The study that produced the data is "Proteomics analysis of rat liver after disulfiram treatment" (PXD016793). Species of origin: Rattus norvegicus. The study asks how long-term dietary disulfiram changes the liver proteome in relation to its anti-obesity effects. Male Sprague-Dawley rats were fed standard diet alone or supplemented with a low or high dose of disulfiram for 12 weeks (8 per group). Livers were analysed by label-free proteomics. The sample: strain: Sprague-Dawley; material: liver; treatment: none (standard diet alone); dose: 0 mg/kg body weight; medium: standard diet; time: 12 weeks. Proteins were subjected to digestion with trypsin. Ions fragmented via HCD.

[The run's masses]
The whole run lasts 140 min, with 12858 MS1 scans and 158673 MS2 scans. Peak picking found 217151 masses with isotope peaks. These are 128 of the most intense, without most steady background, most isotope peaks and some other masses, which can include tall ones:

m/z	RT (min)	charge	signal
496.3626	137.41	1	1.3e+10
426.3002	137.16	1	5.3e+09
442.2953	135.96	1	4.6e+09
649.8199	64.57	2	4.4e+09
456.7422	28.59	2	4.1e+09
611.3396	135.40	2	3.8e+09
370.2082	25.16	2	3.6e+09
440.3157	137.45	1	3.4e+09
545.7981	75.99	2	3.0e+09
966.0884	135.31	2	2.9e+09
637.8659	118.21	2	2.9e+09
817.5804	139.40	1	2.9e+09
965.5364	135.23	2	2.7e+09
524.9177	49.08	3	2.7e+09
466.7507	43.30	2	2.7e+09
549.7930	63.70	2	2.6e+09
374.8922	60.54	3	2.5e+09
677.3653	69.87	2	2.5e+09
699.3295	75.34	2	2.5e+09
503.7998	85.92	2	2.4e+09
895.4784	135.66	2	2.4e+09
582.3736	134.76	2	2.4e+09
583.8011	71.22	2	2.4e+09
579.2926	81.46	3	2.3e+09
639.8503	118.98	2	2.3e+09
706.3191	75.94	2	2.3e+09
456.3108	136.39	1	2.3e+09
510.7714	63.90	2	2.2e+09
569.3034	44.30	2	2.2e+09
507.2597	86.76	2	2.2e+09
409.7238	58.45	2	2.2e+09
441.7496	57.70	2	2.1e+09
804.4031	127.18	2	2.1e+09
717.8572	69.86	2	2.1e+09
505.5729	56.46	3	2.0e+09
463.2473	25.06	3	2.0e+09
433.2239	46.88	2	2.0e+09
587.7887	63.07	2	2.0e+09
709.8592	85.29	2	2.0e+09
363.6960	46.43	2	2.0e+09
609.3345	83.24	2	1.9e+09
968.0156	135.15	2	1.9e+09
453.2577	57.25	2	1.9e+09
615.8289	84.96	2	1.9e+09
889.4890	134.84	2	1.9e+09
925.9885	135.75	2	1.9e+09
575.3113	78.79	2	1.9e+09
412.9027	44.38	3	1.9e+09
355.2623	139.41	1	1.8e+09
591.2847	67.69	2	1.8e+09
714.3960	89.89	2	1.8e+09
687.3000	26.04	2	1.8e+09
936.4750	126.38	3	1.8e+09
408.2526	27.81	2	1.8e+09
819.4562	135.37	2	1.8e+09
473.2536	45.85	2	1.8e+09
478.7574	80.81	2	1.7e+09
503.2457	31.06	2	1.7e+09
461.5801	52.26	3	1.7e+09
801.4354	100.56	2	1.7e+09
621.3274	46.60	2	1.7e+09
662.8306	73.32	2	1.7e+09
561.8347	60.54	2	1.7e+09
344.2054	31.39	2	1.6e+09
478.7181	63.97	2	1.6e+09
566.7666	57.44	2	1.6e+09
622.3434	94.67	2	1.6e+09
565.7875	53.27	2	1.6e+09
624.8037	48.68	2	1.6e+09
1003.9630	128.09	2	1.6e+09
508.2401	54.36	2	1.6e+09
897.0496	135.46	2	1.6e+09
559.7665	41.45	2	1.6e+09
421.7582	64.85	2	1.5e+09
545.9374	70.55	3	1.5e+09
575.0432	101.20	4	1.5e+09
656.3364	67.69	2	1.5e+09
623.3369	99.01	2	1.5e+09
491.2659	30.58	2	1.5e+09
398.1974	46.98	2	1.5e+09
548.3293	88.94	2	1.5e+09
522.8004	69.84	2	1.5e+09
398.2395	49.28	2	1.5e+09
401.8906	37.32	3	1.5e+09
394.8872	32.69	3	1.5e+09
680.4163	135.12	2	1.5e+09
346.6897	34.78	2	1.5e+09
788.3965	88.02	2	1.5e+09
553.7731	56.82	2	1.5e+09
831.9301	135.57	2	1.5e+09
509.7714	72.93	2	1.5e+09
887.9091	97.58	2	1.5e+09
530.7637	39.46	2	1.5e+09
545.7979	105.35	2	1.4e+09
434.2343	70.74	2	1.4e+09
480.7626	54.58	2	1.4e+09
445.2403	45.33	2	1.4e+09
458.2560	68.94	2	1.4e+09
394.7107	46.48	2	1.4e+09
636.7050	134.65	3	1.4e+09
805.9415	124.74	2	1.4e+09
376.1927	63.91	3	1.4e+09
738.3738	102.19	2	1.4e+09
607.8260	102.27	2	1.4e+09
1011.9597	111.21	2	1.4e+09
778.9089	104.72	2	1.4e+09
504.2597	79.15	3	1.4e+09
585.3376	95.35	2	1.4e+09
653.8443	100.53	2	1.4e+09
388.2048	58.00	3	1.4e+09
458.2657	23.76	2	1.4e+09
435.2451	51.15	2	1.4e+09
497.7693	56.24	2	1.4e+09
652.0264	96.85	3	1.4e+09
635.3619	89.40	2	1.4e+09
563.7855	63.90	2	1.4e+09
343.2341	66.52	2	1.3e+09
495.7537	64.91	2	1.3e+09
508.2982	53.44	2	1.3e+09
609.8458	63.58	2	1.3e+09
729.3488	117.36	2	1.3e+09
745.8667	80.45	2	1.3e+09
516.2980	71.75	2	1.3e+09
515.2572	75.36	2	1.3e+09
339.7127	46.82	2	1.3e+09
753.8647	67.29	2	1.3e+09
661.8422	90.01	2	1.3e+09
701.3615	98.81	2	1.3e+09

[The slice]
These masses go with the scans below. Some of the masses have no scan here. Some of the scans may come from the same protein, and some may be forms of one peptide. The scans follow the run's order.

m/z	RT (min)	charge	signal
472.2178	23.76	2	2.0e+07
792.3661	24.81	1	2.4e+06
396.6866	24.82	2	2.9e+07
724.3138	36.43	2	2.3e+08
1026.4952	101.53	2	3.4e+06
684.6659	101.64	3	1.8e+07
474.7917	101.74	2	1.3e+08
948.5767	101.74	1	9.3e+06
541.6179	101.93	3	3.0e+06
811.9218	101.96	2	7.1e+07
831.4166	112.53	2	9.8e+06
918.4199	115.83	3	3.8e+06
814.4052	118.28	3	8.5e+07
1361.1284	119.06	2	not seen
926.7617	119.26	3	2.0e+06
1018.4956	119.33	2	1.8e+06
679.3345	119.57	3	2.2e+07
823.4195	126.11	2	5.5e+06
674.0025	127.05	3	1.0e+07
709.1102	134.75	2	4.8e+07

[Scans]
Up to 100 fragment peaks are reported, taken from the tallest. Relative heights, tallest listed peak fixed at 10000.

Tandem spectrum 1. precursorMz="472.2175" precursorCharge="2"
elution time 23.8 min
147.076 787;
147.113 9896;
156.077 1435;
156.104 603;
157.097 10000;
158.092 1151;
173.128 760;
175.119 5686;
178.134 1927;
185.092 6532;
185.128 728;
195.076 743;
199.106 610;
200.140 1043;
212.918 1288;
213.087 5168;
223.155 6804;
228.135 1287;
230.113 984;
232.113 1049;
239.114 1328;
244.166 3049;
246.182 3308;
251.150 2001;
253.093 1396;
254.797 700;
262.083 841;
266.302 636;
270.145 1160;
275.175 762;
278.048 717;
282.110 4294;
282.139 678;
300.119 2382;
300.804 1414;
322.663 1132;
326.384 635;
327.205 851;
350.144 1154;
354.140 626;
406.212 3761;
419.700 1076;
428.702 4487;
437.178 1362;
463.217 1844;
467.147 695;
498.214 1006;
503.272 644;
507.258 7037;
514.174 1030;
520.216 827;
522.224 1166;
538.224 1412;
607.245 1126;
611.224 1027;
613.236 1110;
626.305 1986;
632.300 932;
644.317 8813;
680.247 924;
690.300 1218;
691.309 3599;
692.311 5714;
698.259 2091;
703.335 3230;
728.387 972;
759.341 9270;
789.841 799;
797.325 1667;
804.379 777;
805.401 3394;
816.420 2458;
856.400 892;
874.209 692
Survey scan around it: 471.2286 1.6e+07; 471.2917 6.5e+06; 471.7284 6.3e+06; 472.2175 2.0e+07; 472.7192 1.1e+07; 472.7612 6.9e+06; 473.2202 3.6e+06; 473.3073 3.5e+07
Proposed peptides:
  SPDHTC[+57.0215]VK: 99%
From: medium-chain acyl-CoA ligase (Acsm1, B5DFA3)
Fragment ions:
| m/z | ion |
|---|---|
| 147.113 | y1 |
| 246.182 | y2 |
| 406.212 | y3 |
| 507.258 | y4 |
| 644.317 | y5 |
| 322.663 | y5++ |
| 759.341 | y6 |
| 856.400 | y7 |
| 428.702 | y7++ |
| 185.092 | b2 |
| 300.119 | b3 |
| 437.178 | b4 |
| 538.224 | b5 |
| 698.259 | b6 |
| 797.325 | b7 |
| 626.305 | y5-H2O |
| 419.700 | y7-H2O++ |
| 282.110 | b3-H2O |
| 520.216 | b5-H2O |
| 680.247 | b6-H2O |
| 157.097 | a2 |
| 463.217 | parent-H2O++ |
| 213.087 | internal PD |
| 239.114 | internal HT |
| 253.093 | internal DH |
| 262.083 | internal TC[+57.0215] |
| 350.144 | internal PDH |
| 354.140 | internal DHT |
| 498.214 | internal HTC[+57.0215]V |
| 514.174 | internal DHTC[+57.0215] |
| 611.224 | internal PDHTC[+57.0215] |

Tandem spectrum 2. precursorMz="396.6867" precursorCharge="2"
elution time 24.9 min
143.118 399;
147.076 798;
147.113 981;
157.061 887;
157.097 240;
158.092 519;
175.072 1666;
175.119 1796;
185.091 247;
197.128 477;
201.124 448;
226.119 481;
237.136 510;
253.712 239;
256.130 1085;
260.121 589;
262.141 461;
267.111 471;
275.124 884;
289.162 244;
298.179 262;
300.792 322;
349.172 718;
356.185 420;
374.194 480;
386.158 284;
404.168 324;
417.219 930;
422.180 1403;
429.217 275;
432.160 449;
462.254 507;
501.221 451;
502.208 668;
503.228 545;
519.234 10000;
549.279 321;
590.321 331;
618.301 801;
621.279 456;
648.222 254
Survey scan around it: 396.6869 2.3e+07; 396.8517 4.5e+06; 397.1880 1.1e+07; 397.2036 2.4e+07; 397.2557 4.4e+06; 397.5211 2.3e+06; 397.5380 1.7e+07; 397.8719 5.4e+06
Proposed peptides:
  SSVPSC[+57.0215]R: 90%
From: medium-chain acyl-CoA ligase (Acsm1, B5DFA3)
Fragment ions:
| m/z | ion |
|---|---|
| 175.119 | y1 |
| 422.180 | y3 |
| 519.234 | y4 |
| 260.121 | y4++ |
| 618.301 | y5 |
| 175.072 | b2 |
| 158.092 | y1-NH3 |
| 404.168 | y3-H2O |
| 501.221 | y4-H2O |
| 502.208 | y4-NH3 |
| 157.061 | b2-H2O |
| 256.130 | b3-H2O |
| 147.076 | a2 |
| 157.097 | internal PS-CO |
| 185.091 | internal PS |
| 197.128 | internal VP |

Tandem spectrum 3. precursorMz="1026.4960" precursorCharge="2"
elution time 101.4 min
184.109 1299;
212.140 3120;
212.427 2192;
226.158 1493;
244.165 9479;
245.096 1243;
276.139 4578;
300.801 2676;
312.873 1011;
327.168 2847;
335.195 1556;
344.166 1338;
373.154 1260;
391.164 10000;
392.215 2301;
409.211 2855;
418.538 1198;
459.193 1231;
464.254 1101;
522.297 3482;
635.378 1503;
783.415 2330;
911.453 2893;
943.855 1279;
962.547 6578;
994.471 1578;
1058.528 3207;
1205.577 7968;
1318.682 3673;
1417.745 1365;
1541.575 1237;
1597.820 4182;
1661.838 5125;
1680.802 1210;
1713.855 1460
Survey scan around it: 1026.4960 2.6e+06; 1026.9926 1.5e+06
Proposed peptides:
  M[+15.9949]KDPM[+15.9949]VIFFTSGTTGYPK: 99%
From: medium-chain acyl-CoA ligase (Acsm1, B5DFA3)
Fragment ions:
| m/z | ion |
|---|---|
| 244.165 | y2 |
| 464.254 | y4 |
| 911.453 | y9 |
| 1058.528 | y10 |
| 1205.577 | y11 |
| 1318.682 | y12 |
| 1417.745 | y13 |
| 1661.838 | y15 |
| 276.139 | b2 |
| 391.164 | b3 |
| 994.471 | b8 |
| 226.158 | y2-H2O |
| 212.140 | b2-CH4SO |
| 327.168 | b3-CH4SO |
| 373.154 | b3-H2O |
| 783.415 | b7-CH4SO |
| 245.096 | internal PM[+15.9949] |
| 344.166 | internal PM[+15.9949]V |
| 459.193 | internal DPM[+15.9949]V |

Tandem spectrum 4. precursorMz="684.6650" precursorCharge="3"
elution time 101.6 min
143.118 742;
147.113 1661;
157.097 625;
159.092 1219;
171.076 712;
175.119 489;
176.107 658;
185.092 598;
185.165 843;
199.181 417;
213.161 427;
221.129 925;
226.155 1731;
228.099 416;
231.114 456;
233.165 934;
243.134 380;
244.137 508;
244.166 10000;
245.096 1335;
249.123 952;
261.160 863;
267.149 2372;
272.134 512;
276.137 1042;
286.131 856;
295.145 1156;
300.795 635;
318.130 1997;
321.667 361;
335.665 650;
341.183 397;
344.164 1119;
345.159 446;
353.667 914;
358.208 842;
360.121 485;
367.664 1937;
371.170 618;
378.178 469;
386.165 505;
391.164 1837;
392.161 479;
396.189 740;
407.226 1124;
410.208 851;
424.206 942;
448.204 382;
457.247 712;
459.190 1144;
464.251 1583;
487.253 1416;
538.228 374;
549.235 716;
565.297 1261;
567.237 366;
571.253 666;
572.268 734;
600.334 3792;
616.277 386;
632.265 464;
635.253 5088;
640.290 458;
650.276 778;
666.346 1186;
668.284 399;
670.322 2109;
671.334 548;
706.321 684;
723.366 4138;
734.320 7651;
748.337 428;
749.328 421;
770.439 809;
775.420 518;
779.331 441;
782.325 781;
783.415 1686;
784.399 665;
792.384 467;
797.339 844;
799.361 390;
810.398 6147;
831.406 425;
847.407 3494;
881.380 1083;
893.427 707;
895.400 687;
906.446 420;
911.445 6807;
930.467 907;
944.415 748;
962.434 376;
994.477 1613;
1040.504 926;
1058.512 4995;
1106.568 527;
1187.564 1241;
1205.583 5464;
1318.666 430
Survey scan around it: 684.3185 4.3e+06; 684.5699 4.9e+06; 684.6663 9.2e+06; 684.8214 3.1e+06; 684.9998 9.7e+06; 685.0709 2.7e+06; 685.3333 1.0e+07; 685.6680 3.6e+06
The same neutral mass as scan 3, at another charge and at about the same time. Shared peaks include scan 3's b3, b8, y2, y4, y9, y10, y11 and y12.
Proposed peptides:
  M[+15.9949]KDPM[+15.9949]VIFFTSGTTGYPK: 99%
From: medium-chain acyl-CoA ligase (Acsm1, B5DFA3)
Fragment ions:
| m/z | ion |
|---|---|
| 147.113 | y1 |
| 244.166 | y2 |
| 407.226 | y3 |
| 464.251 | y4 |
| 565.297 | y5 |
| 666.346 | y6 |
| 723.366 | y7 |
| 810.398 | y8 |
| 911.445 | y9 |
| 1058.512 | y10 |
| 1205.583 | y11 |
| 1318.666 | y12 |
| 276.137 | b2 |
| 391.164 | b3 |
| 635.253 | b5 |
| 318.130 | b5++ |
| 734.320 | b6 |
| 367.664 | b6++ |
| 847.407 | b7 |
| 424.206 | b7++ |
| 994.477 | b8 |
| 226.155 | y2-H2O |
| 792.384 | y8-H2O |
| 893.427 | y9-H2O |
| 1040.504 | y10-H2O |
| 1187.564 | y11-H2O |
| 571.253 | b5-CH4SO |
| 670.322 | b6-CH4SO |
| 706.321 | a6 |
| 185.165 | internal VI-CO |
| 213.161 | internal VI |
| 221.129 | internal FT-CO |
| 231.114 | internal FT-H2O |
| 233.165 | internal IF-CO |
| 245.096 | internal PM[+15.9949] |
| 249.123 | internal FT |
| 261.160 | internal IF |
| 267.149 | internal FF-CO |
| 295.145 | internal FF |
| 341.183 | internal KDP |
| 344.164 | internal PM[+15.9949]V |
| 360.121 | internal DPM[+15.9949] |
| 378.178 | internal FFT-H2O |
| 396.189 | internal FFT |
| 457.247 | internal PM[+15.9949]VI |
| 459.190 | internal DPM[+15.9949]V |

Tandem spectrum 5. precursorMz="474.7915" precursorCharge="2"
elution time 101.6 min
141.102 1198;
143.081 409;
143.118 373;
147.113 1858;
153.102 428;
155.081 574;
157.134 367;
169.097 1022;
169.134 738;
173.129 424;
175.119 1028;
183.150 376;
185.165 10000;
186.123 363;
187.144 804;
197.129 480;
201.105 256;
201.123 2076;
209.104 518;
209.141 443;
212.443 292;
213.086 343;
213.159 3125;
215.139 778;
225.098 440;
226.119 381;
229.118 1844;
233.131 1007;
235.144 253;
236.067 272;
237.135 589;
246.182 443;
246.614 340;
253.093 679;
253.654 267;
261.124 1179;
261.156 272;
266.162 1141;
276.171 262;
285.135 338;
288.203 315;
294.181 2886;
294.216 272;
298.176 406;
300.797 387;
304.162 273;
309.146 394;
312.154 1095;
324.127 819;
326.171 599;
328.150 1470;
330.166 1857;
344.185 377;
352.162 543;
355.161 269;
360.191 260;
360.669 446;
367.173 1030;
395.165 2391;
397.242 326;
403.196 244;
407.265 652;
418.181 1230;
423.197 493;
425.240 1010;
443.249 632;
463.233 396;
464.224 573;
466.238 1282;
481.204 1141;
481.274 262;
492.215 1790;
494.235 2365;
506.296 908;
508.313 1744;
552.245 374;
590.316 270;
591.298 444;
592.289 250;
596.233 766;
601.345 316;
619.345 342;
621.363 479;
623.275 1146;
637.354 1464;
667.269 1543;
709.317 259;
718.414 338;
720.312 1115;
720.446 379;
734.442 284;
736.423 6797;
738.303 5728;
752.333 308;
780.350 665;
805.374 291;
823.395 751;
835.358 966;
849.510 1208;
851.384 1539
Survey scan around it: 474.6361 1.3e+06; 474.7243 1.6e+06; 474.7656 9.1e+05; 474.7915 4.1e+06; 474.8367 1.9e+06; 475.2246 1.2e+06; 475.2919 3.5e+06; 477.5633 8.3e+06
Proposed peptides:
  VIVETLFK: 99%
From: medium-chain acyl-CoA ligase (Acsm1, B5DFA3)
Fragment ions:
| m/z | ion |
|---|---|
| 147.113 | y1 |
| 294.181 | y2 |
| 407.265 | y3 |
| 508.313 | y4 |
| 637.354 | y5 |
| 736.423 | y6 |
| 849.510 | y7 |
| 213.159 | b2 |
| 276.171 | y2-H2O |
| 619.345 | y5-H2O |
| 718.414 | y6-H2O |
| 294.216 | b3-H2O |
| 185.165 | a2 |
| 312.154 | internal VET-H2O |
| 330.166 | internal VET |
| 443.249 | internal IVET |

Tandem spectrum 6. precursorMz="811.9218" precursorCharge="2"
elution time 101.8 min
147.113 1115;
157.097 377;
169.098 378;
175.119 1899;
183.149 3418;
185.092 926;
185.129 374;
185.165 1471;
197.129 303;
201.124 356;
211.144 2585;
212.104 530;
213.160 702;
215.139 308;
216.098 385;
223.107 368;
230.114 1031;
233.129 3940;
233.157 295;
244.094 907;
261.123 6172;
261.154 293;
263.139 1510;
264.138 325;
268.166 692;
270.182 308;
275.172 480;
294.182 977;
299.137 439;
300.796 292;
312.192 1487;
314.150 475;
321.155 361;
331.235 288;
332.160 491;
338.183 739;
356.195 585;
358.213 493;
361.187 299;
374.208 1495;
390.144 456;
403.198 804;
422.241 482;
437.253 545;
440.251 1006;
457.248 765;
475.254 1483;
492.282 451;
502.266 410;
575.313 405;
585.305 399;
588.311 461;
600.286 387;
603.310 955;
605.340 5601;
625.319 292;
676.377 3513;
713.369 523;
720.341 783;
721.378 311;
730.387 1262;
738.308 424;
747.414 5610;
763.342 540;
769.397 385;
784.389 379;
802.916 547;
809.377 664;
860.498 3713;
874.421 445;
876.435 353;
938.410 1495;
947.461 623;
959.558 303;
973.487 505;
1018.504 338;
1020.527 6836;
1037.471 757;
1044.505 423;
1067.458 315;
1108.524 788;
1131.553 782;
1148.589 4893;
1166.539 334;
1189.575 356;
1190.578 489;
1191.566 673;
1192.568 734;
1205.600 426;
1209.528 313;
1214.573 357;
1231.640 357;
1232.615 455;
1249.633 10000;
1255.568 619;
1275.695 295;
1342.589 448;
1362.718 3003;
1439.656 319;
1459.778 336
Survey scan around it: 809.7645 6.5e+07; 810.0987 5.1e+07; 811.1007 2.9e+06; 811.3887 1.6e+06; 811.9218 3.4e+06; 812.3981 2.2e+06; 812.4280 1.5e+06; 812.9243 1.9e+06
Proposed peptides:
  YPITQC[+57.0215]LAAPAVYR: 99%
From: medium-chain acyl-CoA ligase (Acsm1, B5DFA3)
Fragment ions:
| m/z | ion |
|---|---|
| 175.119 | y1 |
| 338.183 | y2 |
| 437.253 | y3 |
| 605.340 | y5 |
| 676.377 | y6 |
| 747.414 | y7 |
| 860.498 | y8 |
| 1020.527 | y9 |
| 1148.589 | y10 |
| 1249.633 | y11 |
| 625.319 | y11++ |
| 1362.718 | y12 |
| 1459.778 | y13 |
| 730.387 | y13++ |
| 261.123 | b2 |
| 374.208 | b3 |
| 475.254 | b4 |
| 603.310 | b5 |
| 763.342 | b6 |
| 876.435 | b7 |
| 947.461 | b8 |
| 1018.504 | b9 |
| 321.155 | y2-NH3 |
| 588.311 | y5-NH3 |
| 422.241 | y8-NH3++ |
| 1131.553 | y10-NH3 |
| 1232.615 | y11-NH3 |
| 721.378 | y13-H2O++ |
| 356.195 | b3-H2O |
| 457.248 | b4-H2O |
| 585.305 | b5-H2O |
| 233.129 | a2 |
| 802.916 | parent-H2O++ |
| 169.098 | internal AP |
| 183.149 | internal PI-CO |
| 185.129 | internal LA |
| 197.129 | internal IT-H2O |
| 211.144 | internal PI |
| 212.104 | internal TQ-H2O |
| 215.139 | internal IT |
| 230.114 | internal TQ |
| 263.139 | internal VY |
| 268.166 | internal PAV |
| 294.182 | internal PIT-H2O |
| 312.192 | internal PIT |
| 390.144 | internal TQC[+57.0215] |
| 440.251 | internal PITQ |
| 713.369 | internal PITQC[+57.0215]L |

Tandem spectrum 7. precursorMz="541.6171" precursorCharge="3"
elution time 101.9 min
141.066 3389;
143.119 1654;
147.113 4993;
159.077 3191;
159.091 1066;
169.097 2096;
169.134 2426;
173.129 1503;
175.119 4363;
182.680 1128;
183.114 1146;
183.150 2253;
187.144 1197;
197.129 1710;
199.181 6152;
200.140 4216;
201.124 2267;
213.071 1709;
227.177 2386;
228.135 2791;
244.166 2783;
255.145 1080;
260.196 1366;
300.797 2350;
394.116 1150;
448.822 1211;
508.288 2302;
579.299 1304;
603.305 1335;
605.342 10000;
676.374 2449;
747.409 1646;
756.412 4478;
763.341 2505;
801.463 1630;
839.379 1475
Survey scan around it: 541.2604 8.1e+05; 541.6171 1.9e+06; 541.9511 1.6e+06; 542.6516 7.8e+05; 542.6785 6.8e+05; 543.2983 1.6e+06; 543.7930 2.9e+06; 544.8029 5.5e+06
Same neutral mass as scan 6, at another charge and at about the same time. The peaks in common include that scan's b5, b6, y1, y5, y6 and y7.
Proposed peptides:
  YPITQC[+57.0215]LAAPAVYR: 99%
From: medium-chain acyl-CoA ligase (Acsm1, B5DFA3)
Fragment ions:
| m/z | ion |
|---|---|
| 175.119 | y1 |
| 508.288 | y4 |
| 605.342 | y5 |
| 676.374 | y6 |
| 747.409 | y7 |
| 603.305 | b5 |
| 763.341 | b6 |

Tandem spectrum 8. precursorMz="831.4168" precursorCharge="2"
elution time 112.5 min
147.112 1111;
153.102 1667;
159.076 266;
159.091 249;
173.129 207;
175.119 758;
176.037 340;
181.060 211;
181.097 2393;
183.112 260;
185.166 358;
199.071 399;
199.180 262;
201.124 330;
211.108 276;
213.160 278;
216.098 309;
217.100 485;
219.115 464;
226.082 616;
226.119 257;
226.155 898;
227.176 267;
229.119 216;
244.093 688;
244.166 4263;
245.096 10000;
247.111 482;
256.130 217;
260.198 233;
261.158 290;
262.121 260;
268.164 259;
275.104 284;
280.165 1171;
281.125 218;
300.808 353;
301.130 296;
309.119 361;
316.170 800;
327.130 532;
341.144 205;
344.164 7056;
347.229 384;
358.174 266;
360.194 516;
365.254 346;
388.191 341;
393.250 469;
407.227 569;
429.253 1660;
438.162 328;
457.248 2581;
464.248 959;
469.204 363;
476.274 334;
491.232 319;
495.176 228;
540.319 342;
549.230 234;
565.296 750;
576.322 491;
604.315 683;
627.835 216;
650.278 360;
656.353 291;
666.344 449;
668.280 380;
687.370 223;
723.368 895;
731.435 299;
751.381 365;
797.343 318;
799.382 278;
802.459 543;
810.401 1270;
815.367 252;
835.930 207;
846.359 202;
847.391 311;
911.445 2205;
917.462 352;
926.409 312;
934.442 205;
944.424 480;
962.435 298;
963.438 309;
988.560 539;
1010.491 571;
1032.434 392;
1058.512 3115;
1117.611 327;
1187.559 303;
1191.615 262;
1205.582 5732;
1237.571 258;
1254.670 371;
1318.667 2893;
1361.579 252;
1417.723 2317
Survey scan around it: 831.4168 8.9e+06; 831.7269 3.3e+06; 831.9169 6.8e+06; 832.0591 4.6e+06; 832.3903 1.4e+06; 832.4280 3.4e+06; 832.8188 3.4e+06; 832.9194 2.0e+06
Relative to scan 4, this peptide measures about 390.15 Da lighter. The peaks in common include scan 4's y5, y6, y7, y8, y9, y10, y11 and y12. Shifted by that mass: scan 4's b5 to 245.096 (b2 here), b6 to 344.164 (b3 here), b7 to 457.248 (b4 here), b8 to 604.315 (b5 here).
Proposed peptides:
  PM[+15.9949]VIFFTSGTTGYPK: 95%
  P[+15.9949]MVIFFTSGTTGYPK: 5%
The site of the modification is ambiguous.
From: medium-chain acyl-CoA ligase (Acsm1, B5DFA3)
Fragment ions (first sequence):
| m/z | ion |
|---|---|
| 147.112 | y1 |
| 244.166 | y2 |
| 407.227 | y3 |
| 464.248 | y4 |
| 565.296 | y5 |
| 666.344 | y6 |
| 723.368 | y7 |
| 810.401 | y8 |
| 911.445 | y9 |
| 1058.512 | y10 |
| 1205.582 | y11 |
| 1318.667 | y12 |
| 1417.723 | y13 |
| 245.096 | b2 |
| 344.164 | b3 |
| 457.248 | b4 |
| 604.315 | b5 |
| 751.381 | b6 |
| 226.155 | y2-H2O |
| 1187.559 | y11-H2O |
| 181.097 | b2-CH4SO |
| 280.165 | b3-CH4SO |
| 393.250 | b4-CH4SO |
| 540.319 | b5-CH4SO |
| 217.100 | a2 |
| 316.170 | a3 |
| 429.253 | a4 |
| 576.322 | a5 |
| 159.076 | internal GT |
| 185.166 | internal VI-CO |
| 213.160 | internal VI |
| 219.115 | internal M[+15.9949]V-CO |
| 247.111 | internal M[+15.9949]V |
| 261.158 | internal IF |
| 360.194 | internal M[+15.9949]VI |

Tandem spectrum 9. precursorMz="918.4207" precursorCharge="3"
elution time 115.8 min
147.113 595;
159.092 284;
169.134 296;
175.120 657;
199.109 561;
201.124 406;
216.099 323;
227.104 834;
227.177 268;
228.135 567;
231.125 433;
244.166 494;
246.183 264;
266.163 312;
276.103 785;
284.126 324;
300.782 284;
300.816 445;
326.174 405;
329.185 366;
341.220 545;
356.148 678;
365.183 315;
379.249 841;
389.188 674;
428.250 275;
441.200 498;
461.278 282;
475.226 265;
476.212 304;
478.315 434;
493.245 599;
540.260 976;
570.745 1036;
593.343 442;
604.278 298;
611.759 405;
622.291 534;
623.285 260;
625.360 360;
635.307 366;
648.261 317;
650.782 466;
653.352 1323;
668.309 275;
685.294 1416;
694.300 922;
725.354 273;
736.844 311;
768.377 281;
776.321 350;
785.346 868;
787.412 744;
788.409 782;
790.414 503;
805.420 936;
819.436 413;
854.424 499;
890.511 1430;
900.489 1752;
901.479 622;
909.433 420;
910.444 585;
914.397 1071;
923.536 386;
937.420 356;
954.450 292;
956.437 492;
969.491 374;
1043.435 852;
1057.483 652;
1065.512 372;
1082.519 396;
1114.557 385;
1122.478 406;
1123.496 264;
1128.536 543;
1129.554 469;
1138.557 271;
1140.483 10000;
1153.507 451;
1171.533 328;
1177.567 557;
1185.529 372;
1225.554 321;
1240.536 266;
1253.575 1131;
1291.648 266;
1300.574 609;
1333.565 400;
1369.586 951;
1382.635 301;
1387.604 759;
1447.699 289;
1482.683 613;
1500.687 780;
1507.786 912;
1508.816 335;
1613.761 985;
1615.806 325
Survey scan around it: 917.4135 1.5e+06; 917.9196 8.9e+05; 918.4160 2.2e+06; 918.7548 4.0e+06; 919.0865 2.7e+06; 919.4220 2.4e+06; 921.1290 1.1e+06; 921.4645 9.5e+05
Proposed peptides:
  FPTLEHC[+57.0215]ATGGESLLPEEYEQW[+31.9898]K: 90%
From: medium-chain acyl-CoA ligase (Acsm1, B5DFA3)
Fragment ions:
| m/z | ion |
|---|---|
| 147.113 | y1 |
| 365.183 | y2 |
| 493.245 | y3 |
| 622.291 | y4 |
| 785.346 | y5 |
| 914.397 | y6 |
| 1043.435 | y7 |
| 1140.483 | y8 |
| 570.745 | y8++ |
| 1253.575 | y9 |
| 725.354 | b6 |
| 956.437 | b8 |
| 1057.483 | b9 |
| 1171.533 | b11 |
| 1300.574 | b12 |
| 650.782 | b12++ |
| 1387.604 | b13 |
| 694.300 | b13++ |
| 1500.687 | b14 |
| 1613.761 | b15 |
| 476.212 | y3-NH3 |
| 604.278 | y4-H2O |
| 1122.478 | y8-H2O |
| 1153.507 | b11-H2O |
| 1369.586 | b13-H2O |
| 685.294 | b13-H2O++ |
| 1482.683 | b14-H2O |
| 199.109 | internal PT |
| 201.124 | internal SL |
| 216.099 | internal TGG |
| 227.104 | internal PE |
| 227.177 | internal LL |
| 356.148 | internal PEE |
| 159.092 | immonium W |

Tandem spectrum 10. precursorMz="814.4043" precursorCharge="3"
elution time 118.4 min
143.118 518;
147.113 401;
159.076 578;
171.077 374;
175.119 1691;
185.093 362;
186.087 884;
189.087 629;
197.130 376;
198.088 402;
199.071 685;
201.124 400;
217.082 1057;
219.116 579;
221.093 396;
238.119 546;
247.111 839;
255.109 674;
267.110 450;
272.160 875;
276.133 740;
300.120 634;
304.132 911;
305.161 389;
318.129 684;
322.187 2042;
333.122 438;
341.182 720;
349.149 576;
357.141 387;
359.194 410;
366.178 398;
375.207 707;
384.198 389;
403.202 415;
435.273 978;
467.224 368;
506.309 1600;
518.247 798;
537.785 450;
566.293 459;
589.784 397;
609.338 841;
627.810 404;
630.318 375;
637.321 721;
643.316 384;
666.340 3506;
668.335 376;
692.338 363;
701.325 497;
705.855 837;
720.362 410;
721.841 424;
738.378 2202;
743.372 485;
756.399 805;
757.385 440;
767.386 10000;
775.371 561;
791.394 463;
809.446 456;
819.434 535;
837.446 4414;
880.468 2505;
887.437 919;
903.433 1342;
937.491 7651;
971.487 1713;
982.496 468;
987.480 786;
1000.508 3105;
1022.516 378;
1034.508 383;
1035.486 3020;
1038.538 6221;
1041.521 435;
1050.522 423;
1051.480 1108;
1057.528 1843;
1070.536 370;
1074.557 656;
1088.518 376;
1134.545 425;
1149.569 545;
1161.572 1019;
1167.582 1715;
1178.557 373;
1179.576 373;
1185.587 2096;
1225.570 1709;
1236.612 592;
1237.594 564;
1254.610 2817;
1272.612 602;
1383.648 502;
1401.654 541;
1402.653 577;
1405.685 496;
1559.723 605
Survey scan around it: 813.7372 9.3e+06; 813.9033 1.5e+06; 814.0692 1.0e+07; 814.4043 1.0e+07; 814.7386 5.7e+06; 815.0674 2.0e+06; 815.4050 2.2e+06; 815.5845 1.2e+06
Proposed peptides:
  TGLSIHEVYGQSETGITC[+57.0215]AIFR as its M+2 isotope: 99%
From: medium-chain acyl-CoA ligase (Acsm1, B5DFA3)
Fragment ions:
| m/z | ion |
|---|---|
| 175.119 | y1 |
| 322.187 | y2 |
| 435.273 | y3 |
| 506.309 | y4 |
| 666.340 | y5 |
| 767.386 | y6 |
| 384.198 | y6++ |
| 880.468 | y7 |
| 937.491 | y8 |
| 1038.538 | y9 |
| 1167.582 | y10 |
| 1254.610 | y11 |
| 627.810 | y11++ |
| 159.076 | b2 |
| 272.160 | b3 |
| 359.194 | b4 |
| 609.338 | b6 |
| 738.378 | b7 |
| 837.446 | b8 |
| 1000.508 | b9 |
| 1057.528 | b10 |
| 1185.587 | b11 |
| 1272.612 | b12 |
| 1401.654 | b13 |
| 1559.723 | b15 |
| 887.437 | b17++ |
| 305.161 | y2-NH3 |
| 1149.569 | y10-H2O |
| 1236.612 | y11-H2O |
| 1237.594 | y11-NH3 |
| 341.182 | b4-H2O |
| 819.434 | b8-H2O |
| 982.496 | b9-H2O |
| 1383.648 | b13-H2O |
| 809.446 | a8 |
| 186.087 | internal GQ |
| 189.087 | internal SE-CO |
| 199.071 | internal SE-H2O |
| 201.124 | internal LS |
| 217.082 | internal SE |
| 221.093 | internal YG |
| 267.110 | internal HE |
| 300.120 | internal SET-H2O |
| 318.129 | internal SET |
| 333.122 | internal TC[+57.0215]A |
| 349.149 | internal YGQ |
| 366.178 | internal HEV |
| 467.224 | internal SIHE |
| 1402.653 | b13 isotope |

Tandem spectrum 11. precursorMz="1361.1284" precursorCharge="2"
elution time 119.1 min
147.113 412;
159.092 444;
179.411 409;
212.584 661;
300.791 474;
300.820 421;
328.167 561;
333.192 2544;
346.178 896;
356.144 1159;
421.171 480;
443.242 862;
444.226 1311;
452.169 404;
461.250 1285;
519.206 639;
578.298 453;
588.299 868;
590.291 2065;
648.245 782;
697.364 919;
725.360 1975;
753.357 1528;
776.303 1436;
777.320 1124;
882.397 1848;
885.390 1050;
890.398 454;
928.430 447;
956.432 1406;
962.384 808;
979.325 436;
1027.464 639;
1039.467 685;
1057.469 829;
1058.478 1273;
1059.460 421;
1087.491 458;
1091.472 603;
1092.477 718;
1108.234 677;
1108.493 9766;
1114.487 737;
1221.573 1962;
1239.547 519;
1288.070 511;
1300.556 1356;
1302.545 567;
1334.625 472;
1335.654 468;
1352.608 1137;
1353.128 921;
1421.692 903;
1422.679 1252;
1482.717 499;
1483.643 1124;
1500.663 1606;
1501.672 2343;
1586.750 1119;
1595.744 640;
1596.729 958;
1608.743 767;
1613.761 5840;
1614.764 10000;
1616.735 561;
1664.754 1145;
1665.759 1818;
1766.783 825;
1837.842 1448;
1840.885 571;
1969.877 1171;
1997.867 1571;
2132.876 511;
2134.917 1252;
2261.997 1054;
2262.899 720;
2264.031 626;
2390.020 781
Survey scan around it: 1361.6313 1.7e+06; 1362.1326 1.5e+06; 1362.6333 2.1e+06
Compared with scan 9, the neutral mass is about 32.00 Da lighter. Shared peaks include scan 9's b6, b8, b9, b12, b14, b15 and y1. Moved by the same mass: scan 9's y2 to 333.192, y3 to 461.250, y4 to 590.291, y5 to 753.357, y6 to 882.397.
Proposed peptides:
  FPTLEHC[+57.0215]ATGGESLLPEEYEQWK: 99%
From: medium-chain acyl-CoA ligase (Acsm1, B5DFA3)
Fragment ions:
| m/z | ion |
|---|---|
| 147.113 | y1 |
| 333.192 | y2 |
| 461.250 | y3 |
| 590.291 | y4 |
| 753.357 | y5 |
| 882.397 | y6 |
| 1108.493 | y8 |
| 1221.573 | y9 |
| 1421.692 | y11 |
| 1664.754 | y14 |
| 346.178 | b3 |
| 588.299 | b5 |
| 725.360 | b6 |
| 885.390 | b7 |
| 956.432 | b8 |
| 1057.469 | b9 |
| 1114.487 | b10 |
| 1300.556 | b12 |
| 1500.663 | b14 |
| 1613.761 | b15 |
| 1288.070 | b22++ |
| 443.242 | y3-H2O |
| 444.226 | y3-NH3 |
| 1091.472 | y8-NH3 |
| 1058.478 | y18-H2O++ |
| 328.167 | b3-H2O |
| 1039.467 | b9-H2O |
| 1595.744 | b15-H2O |
| 697.364 | a6 |
| 928.430 | a8 |
| 1352.608 | parent-NH3++ |
| 356.144 | internal PEE |
| 421.171 | internal YEQ |
| 519.206 | internal PEEY |
| 648.245 | internal PEEYE |
| 776.303 | internal PEEYEQ |
| 159.092 | immonium W |
| 1092.477 | y8-NH3 isotope |
| 1501.672 | b14 isotope |
| 1614.764 | b15 isotope |
| 1665.759 | y14 isotope |

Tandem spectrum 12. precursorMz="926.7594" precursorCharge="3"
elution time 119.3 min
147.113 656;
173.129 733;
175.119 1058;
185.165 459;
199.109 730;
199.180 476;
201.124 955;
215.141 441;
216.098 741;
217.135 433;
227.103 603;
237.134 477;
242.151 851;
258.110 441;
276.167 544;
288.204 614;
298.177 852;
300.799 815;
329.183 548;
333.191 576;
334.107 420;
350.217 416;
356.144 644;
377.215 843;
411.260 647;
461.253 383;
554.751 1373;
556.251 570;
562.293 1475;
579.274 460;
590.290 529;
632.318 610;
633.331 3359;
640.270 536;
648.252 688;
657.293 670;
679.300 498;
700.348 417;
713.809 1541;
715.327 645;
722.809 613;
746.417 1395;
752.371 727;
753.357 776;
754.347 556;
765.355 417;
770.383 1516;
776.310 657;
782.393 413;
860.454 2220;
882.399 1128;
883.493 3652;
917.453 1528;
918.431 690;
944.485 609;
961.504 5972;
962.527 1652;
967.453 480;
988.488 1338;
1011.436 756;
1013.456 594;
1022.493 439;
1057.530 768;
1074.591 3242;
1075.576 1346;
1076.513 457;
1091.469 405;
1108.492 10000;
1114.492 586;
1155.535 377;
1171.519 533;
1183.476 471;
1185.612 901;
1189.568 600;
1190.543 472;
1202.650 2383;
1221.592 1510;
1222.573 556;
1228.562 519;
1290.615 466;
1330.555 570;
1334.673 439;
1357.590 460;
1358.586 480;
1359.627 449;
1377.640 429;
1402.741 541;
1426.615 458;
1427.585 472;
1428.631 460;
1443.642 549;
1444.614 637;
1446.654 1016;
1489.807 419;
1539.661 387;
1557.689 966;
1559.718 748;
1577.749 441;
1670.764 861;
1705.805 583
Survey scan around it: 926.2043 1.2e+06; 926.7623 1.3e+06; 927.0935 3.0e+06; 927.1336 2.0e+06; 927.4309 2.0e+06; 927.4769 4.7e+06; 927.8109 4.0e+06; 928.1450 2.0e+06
Relative to scan 11, the neutral mass is about 57.01 Da heavier. The peaks in common include that scan's y1, y2, y3, y4, y5, y6, y8 and y9. Shifted by that mass: scan 11's b8 to 1013.456, b9 to 1114.492, b10 to 1171.519, b12 to 1357.590, b14 to 1557.689.
Proposed peptides:
  FPTLEH[+57.0215]C[+57.0215]ATGGESLLPEEYEQWK: 60%
  [+57.0215]-FPTLEHC[+57.0215]ATGGESLLPEEYEQWK: 10%
  FPTLE[+57.0215]HC[+57.0215]ATGGESLLPEEYEQWK: 5%
The site of the modification is ambiguous.
From: medium-chain acyl-CoA ligase (Acsm1, B5DFA3), if the peptide is right
Fragment ions (first sequence):
| m/z | ion |
|---|---|
| 147.113 | y1 |
| 333.191 | y2 |
| 461.253 | y3 |
| 590.290 | y4 |
| 753.357 | y5 |
| 882.399 | y6 |
| 1011.436 | y7 |
| 1108.492 | y8 |
| 554.751 | y8++ |
| 1221.592 | y9 |
| 1334.673 | y10 |
| 782.393 | b6 |
| 1013.456 | b8 |
| 1114.492 | b9 |
| 1171.519 | b10 |
| 1228.562 | b11 |
| 1357.590 | b12 |
| 679.300 | b12++ |
| 1444.614 | b13 |
| 722.809 | b13++ |
| 1557.689 | b14 |
| 1670.764 | b15 |
| 1091.469 | y8-NH3 |
| 1426.615 | b13-H2O |
| 713.809 | b13-H2O++ |
| 1539.661 | b14-H2O |
| 217.135 | a2 |
| 216.098 | internal TGG |
| 356.144 | internal PEE |
| 411.260 | internal SLLP |
| 648.252 | internal PEEYE |
| 776.310 | internal PEEYEQ |
| 1358.586 | b12 isotope |

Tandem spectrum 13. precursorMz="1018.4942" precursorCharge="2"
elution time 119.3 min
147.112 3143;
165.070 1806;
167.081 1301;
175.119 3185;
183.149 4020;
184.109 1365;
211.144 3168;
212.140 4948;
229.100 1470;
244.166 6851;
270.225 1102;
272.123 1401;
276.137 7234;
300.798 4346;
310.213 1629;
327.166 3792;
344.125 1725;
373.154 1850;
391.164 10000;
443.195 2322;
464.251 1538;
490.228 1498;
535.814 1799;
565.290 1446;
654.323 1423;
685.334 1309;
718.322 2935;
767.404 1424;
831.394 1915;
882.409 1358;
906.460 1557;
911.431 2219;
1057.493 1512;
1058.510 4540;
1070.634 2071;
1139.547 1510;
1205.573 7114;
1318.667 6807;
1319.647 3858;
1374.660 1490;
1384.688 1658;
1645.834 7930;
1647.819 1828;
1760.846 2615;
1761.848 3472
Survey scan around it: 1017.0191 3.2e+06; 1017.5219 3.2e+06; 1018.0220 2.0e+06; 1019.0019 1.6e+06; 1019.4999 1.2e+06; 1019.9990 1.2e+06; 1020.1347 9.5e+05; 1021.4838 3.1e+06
Relative to scan 4, the neutral mass is about 16.00 Da lighter. The peaks in common include that scan's y1, y2, y4, y5, y9, y10, y11 and y12. Moved by the same mass: scan 4's b6 to 718.322.
Proposed peptides:
  M[+15.9949]KDPMVIFFTSGTTGYPK: 99%
From: medium-chain acyl-CoA ligase (Acsm1, B5DFA3)
Fragment ions:
| m/z | ion |
|---|---|
| 147.112 | y1 |
| 244.166 | y2 |
| 464.251 | y4 |
| 565.290 | y5 |
| 911.431 | y9 |
| 1058.510 | y10 |
| 1205.573 | y11 |
| 1318.667 | y12 |
| 1645.834 | y15 |
| 1760.846 | y16 |
| 276.137 | b2 |
| 391.164 | b3 |
| 718.322 | b6 |
| 212.140 | b2-CH4SO |
| 327.166 | b3-CH4SO |
| 373.154 | b3-H2O |
| 654.323 | b6-CH4SO |
| 229.100 | internal PM |
| 344.125 | internal DPM |
| 443.195 | internal DPMV |
| 1761.848 | y16 isotope |

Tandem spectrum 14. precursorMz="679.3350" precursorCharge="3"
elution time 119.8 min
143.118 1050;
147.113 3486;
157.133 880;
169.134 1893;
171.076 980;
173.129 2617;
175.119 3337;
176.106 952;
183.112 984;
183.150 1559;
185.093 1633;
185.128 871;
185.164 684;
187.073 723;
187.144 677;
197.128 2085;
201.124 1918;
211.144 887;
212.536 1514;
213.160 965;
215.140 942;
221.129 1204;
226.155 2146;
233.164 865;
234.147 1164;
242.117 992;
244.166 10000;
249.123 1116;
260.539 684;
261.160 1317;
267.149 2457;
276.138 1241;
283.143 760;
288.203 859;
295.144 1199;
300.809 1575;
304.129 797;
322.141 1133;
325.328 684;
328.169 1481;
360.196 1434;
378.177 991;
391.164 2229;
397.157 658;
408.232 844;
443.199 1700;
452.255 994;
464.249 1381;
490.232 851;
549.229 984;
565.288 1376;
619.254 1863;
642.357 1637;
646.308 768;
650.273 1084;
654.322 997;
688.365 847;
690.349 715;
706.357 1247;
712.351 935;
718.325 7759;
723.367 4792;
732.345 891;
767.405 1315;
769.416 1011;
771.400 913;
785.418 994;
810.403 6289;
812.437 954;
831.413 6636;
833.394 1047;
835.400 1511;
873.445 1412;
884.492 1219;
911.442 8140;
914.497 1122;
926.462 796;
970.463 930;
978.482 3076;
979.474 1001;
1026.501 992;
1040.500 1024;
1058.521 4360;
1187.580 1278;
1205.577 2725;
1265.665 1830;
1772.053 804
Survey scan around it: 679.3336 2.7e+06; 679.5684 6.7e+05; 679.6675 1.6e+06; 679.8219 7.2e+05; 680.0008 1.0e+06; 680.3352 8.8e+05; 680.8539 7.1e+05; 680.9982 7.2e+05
Same neutral mass as scan 13, at another charge and at about the same time. The peaks in common include scan 13's b6, y1, y2, y4, y5, y9, y10 and y11.
Proposed peptides:
  M[+15.9949]KDPMVIFFTSGTTGYPK: 99%
From: medium-chain acyl-CoA ligase (Acsm1, B5DFA3)
Fragment ions:
| m/z | ion |
|---|---|
| 147.113 | y1 |
| 244.166 | y2 |
| 464.249 | y4 |
| 565.288 | y5 |
| 723.367 | y7 |
| 810.403 | y8 |
| 911.442 | y9 |
| 1058.521 | y10 |
| 1205.577 | y11 |
| 276.138 | b2 |
| 391.164 | b3 |
| 619.254 | b5 |
| 718.325 | b6 |
| 831.413 | b7 |
| 978.482 | b8 |
| 226.155 | y2-H2O |
| 1040.500 | y10-H2O |
| 1187.580 | y11-H2O |
| 185.164 | internal VI-CO |
| 213.160 | internal VI |
| 221.129 | internal FT-CO |
| 233.164 | internal IF-CO |
| 249.123 | internal FT |
| 261.160 | internal IF |
| 267.149 | internal FF-CO |
| 295.144 | internal FF |
| 304.129 | internal TGY-H2O |
| 322.141 | internal TGY |
| 328.169 | internal PMV |
| 443.199 | internal DPMV |

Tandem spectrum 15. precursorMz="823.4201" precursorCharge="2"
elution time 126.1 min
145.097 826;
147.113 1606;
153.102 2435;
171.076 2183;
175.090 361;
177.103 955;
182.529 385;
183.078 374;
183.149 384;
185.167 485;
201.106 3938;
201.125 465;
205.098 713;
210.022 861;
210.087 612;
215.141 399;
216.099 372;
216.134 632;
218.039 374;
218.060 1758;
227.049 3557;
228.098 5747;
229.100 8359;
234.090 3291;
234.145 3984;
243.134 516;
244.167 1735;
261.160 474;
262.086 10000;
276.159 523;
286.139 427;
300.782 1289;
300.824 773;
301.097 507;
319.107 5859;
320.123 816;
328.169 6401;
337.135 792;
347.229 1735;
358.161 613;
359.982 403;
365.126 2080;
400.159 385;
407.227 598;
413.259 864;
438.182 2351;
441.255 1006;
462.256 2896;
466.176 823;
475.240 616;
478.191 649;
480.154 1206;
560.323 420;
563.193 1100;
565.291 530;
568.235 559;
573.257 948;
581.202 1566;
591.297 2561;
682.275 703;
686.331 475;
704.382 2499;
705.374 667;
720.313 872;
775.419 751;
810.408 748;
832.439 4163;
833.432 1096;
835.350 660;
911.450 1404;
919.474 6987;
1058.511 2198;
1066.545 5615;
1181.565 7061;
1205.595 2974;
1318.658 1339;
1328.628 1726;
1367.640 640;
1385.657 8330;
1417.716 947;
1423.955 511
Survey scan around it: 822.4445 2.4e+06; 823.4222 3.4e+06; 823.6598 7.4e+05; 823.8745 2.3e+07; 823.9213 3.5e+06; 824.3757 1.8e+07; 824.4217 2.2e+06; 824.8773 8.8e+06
Relative to scan 8, the neutral mass is about 15.99 Da lighter. The peaks in common include scan 8's y3, y5, y8, y9, y10, y11, y12 and y13. Shifted by that mass: scan 8's b2 to 229.100, b3 to 328.169, b4 to 441.255.
Proposed peptides:
  PMVIFFTSGTTGYPK: 99%
From: medium-chain acyl-CoA ligase (Acsm1, B5DFA3)
Fragment ions:
| m/z | ion |
|---|---|
| 147.113 | y1 |
| 244.167 | y2 |
| 407.227 | y3 |
| 565.291 | y5 |
| 810.408 | y8 |
| 911.450 | y9 |
| 1058.511 | y10 |
| 1205.595 | y11 |
| 1318.658 | y12 |
| 1417.716 | y13 |
| 229.100 | b2 |
| 328.169 | b3 |
| 441.255 | b4 |
| 201.106 | a2 |
| 413.259 | a4 |

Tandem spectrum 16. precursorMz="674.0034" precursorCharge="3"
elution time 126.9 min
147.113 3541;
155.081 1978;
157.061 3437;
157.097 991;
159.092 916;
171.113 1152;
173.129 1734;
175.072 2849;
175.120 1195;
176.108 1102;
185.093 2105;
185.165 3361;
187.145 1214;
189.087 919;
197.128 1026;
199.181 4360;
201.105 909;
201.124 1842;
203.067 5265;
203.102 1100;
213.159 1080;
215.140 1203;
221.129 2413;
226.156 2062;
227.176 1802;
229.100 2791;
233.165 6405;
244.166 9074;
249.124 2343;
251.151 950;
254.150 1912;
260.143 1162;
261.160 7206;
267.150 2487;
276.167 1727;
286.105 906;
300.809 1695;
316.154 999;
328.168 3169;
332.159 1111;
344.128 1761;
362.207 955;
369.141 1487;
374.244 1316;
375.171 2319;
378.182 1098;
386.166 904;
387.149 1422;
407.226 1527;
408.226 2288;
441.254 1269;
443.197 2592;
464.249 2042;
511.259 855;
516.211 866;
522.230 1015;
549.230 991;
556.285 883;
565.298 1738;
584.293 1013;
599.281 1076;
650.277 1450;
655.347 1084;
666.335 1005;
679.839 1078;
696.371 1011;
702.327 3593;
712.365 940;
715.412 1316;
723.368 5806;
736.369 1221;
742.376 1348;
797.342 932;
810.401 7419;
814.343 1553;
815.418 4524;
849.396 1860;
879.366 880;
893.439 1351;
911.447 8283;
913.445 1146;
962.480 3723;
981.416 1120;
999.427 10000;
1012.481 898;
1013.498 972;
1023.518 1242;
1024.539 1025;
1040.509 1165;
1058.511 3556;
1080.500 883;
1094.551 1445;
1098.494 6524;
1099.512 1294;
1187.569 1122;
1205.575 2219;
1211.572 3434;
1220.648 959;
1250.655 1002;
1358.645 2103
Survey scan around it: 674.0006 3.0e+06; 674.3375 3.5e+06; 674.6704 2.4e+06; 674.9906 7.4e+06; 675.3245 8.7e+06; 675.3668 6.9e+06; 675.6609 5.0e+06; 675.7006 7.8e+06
Relative to scan 13, the neutral mass is about 15.99 Da lighter. The peaks in common include that scan's y1, y2, y4, y5, y9, y10 and y11. Shifted by that mass: scan 13's b3 to 375.171, b6 to 702.327.
Proposed peptides:
  MKDPMVIFFTSGTTGYPK: 99%
From: medium-chain acyl-CoA ligase (Acsm1, B5DFA3)
Fragment ions:
| m/z | ion |
|---|---|
| 147.113 | y1 |
| 244.166 | y2 |
| 407.226 | y3 |
| 464.249 | y4 |
| 565.298 | y5 |
| 666.335 | y6 |
| 723.368 | y7 |
| 810.401 | y8 |
| 911.447 | y9 |
| 1058.511 | y10 |
| 1205.575 | y11 |
| 260.143 | b2 |
| 375.171 | b3 |
| 702.327 | b6 |
| 815.418 | b7 |
| 962.480 | b8 |
| 226.156 | y2-H2O |
| 893.439 | y9-H2O |
| 1040.509 | y10-H2O |
| 1187.569 | y11-H2O |
| 328.168 | internal PMV |
| 344.128 | internal DPM |
| 408.226 | internal IFF |
| 441.254 | internal PMVI |
| 443.197 | internal DPMV |

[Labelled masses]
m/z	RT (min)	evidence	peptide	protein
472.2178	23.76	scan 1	SPDHTC[+57.0215]VK	Acsm1
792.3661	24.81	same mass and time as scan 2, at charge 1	SSVPSC[+57.0215]R	Acsm1
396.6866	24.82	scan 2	SSVPSC[+57.0215]R	Acsm1
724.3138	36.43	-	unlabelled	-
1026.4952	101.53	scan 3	M[+15.9949]KDPM[+15.9949]VIFFTSGTTGYPK	Acsm1
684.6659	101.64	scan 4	M[+15.9949]KDPM[+15.9949]VIFFTSGTTGYPK	Acsm1
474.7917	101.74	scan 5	VIVETLFK	Acsm1
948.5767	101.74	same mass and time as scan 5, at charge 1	VIVETLFK	Acsm1
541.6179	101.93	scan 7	YPITQC[+57.0215]LAAPAVYR	Acsm1
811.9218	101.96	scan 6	YPITQC[+57.0215]LAAPAVYR	Acsm1
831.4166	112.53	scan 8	PM[+15.9949]VIFFTSGTTGYPK (site uncertain)	Acsm1
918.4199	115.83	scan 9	FPTLEHC[+57.0215]ATGGESLLPEEYEQW[+31.9898]K	Acsm1
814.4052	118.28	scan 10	TGLSIHEVYGQSETGITC[+57.0215]AIFR as its M+2 isotope	Acsm1
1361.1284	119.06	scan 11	FPTLEHC[+57.0215]ATGGESLLPEEYEQWK	Acsm1
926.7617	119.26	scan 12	FPTLEH[+57.0215]C[+57.0215]ATGGESLLPEEYEQWK (uncertain)	Acsm1, if the peptide is right
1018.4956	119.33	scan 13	M[+15.9949]KDPMVIFFTSGTTGYPK	Acsm1
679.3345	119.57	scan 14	M[+15.9949]KDPMVIFFTSGTTGYPK	Acsm1
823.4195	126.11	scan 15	PMVIFFTSGTTGYPK	Acsm1
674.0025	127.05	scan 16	MKDPMVIFFTSGTTGYPK	Acsm1
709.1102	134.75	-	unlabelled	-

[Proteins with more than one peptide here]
- Scans 1, 2, 3, 4, 5, 6, 7, 8, 9, 10, 11, 13, 14, 15 and 16: 8 peptides of medium-chain acyl-CoA ligase (Acsm1, B5DFA3). These scans cover residues 207-214, 217-234, 246-252, 301-322, 334-356 and 359-380 of its 577 residues. Scan 12 may belong here too.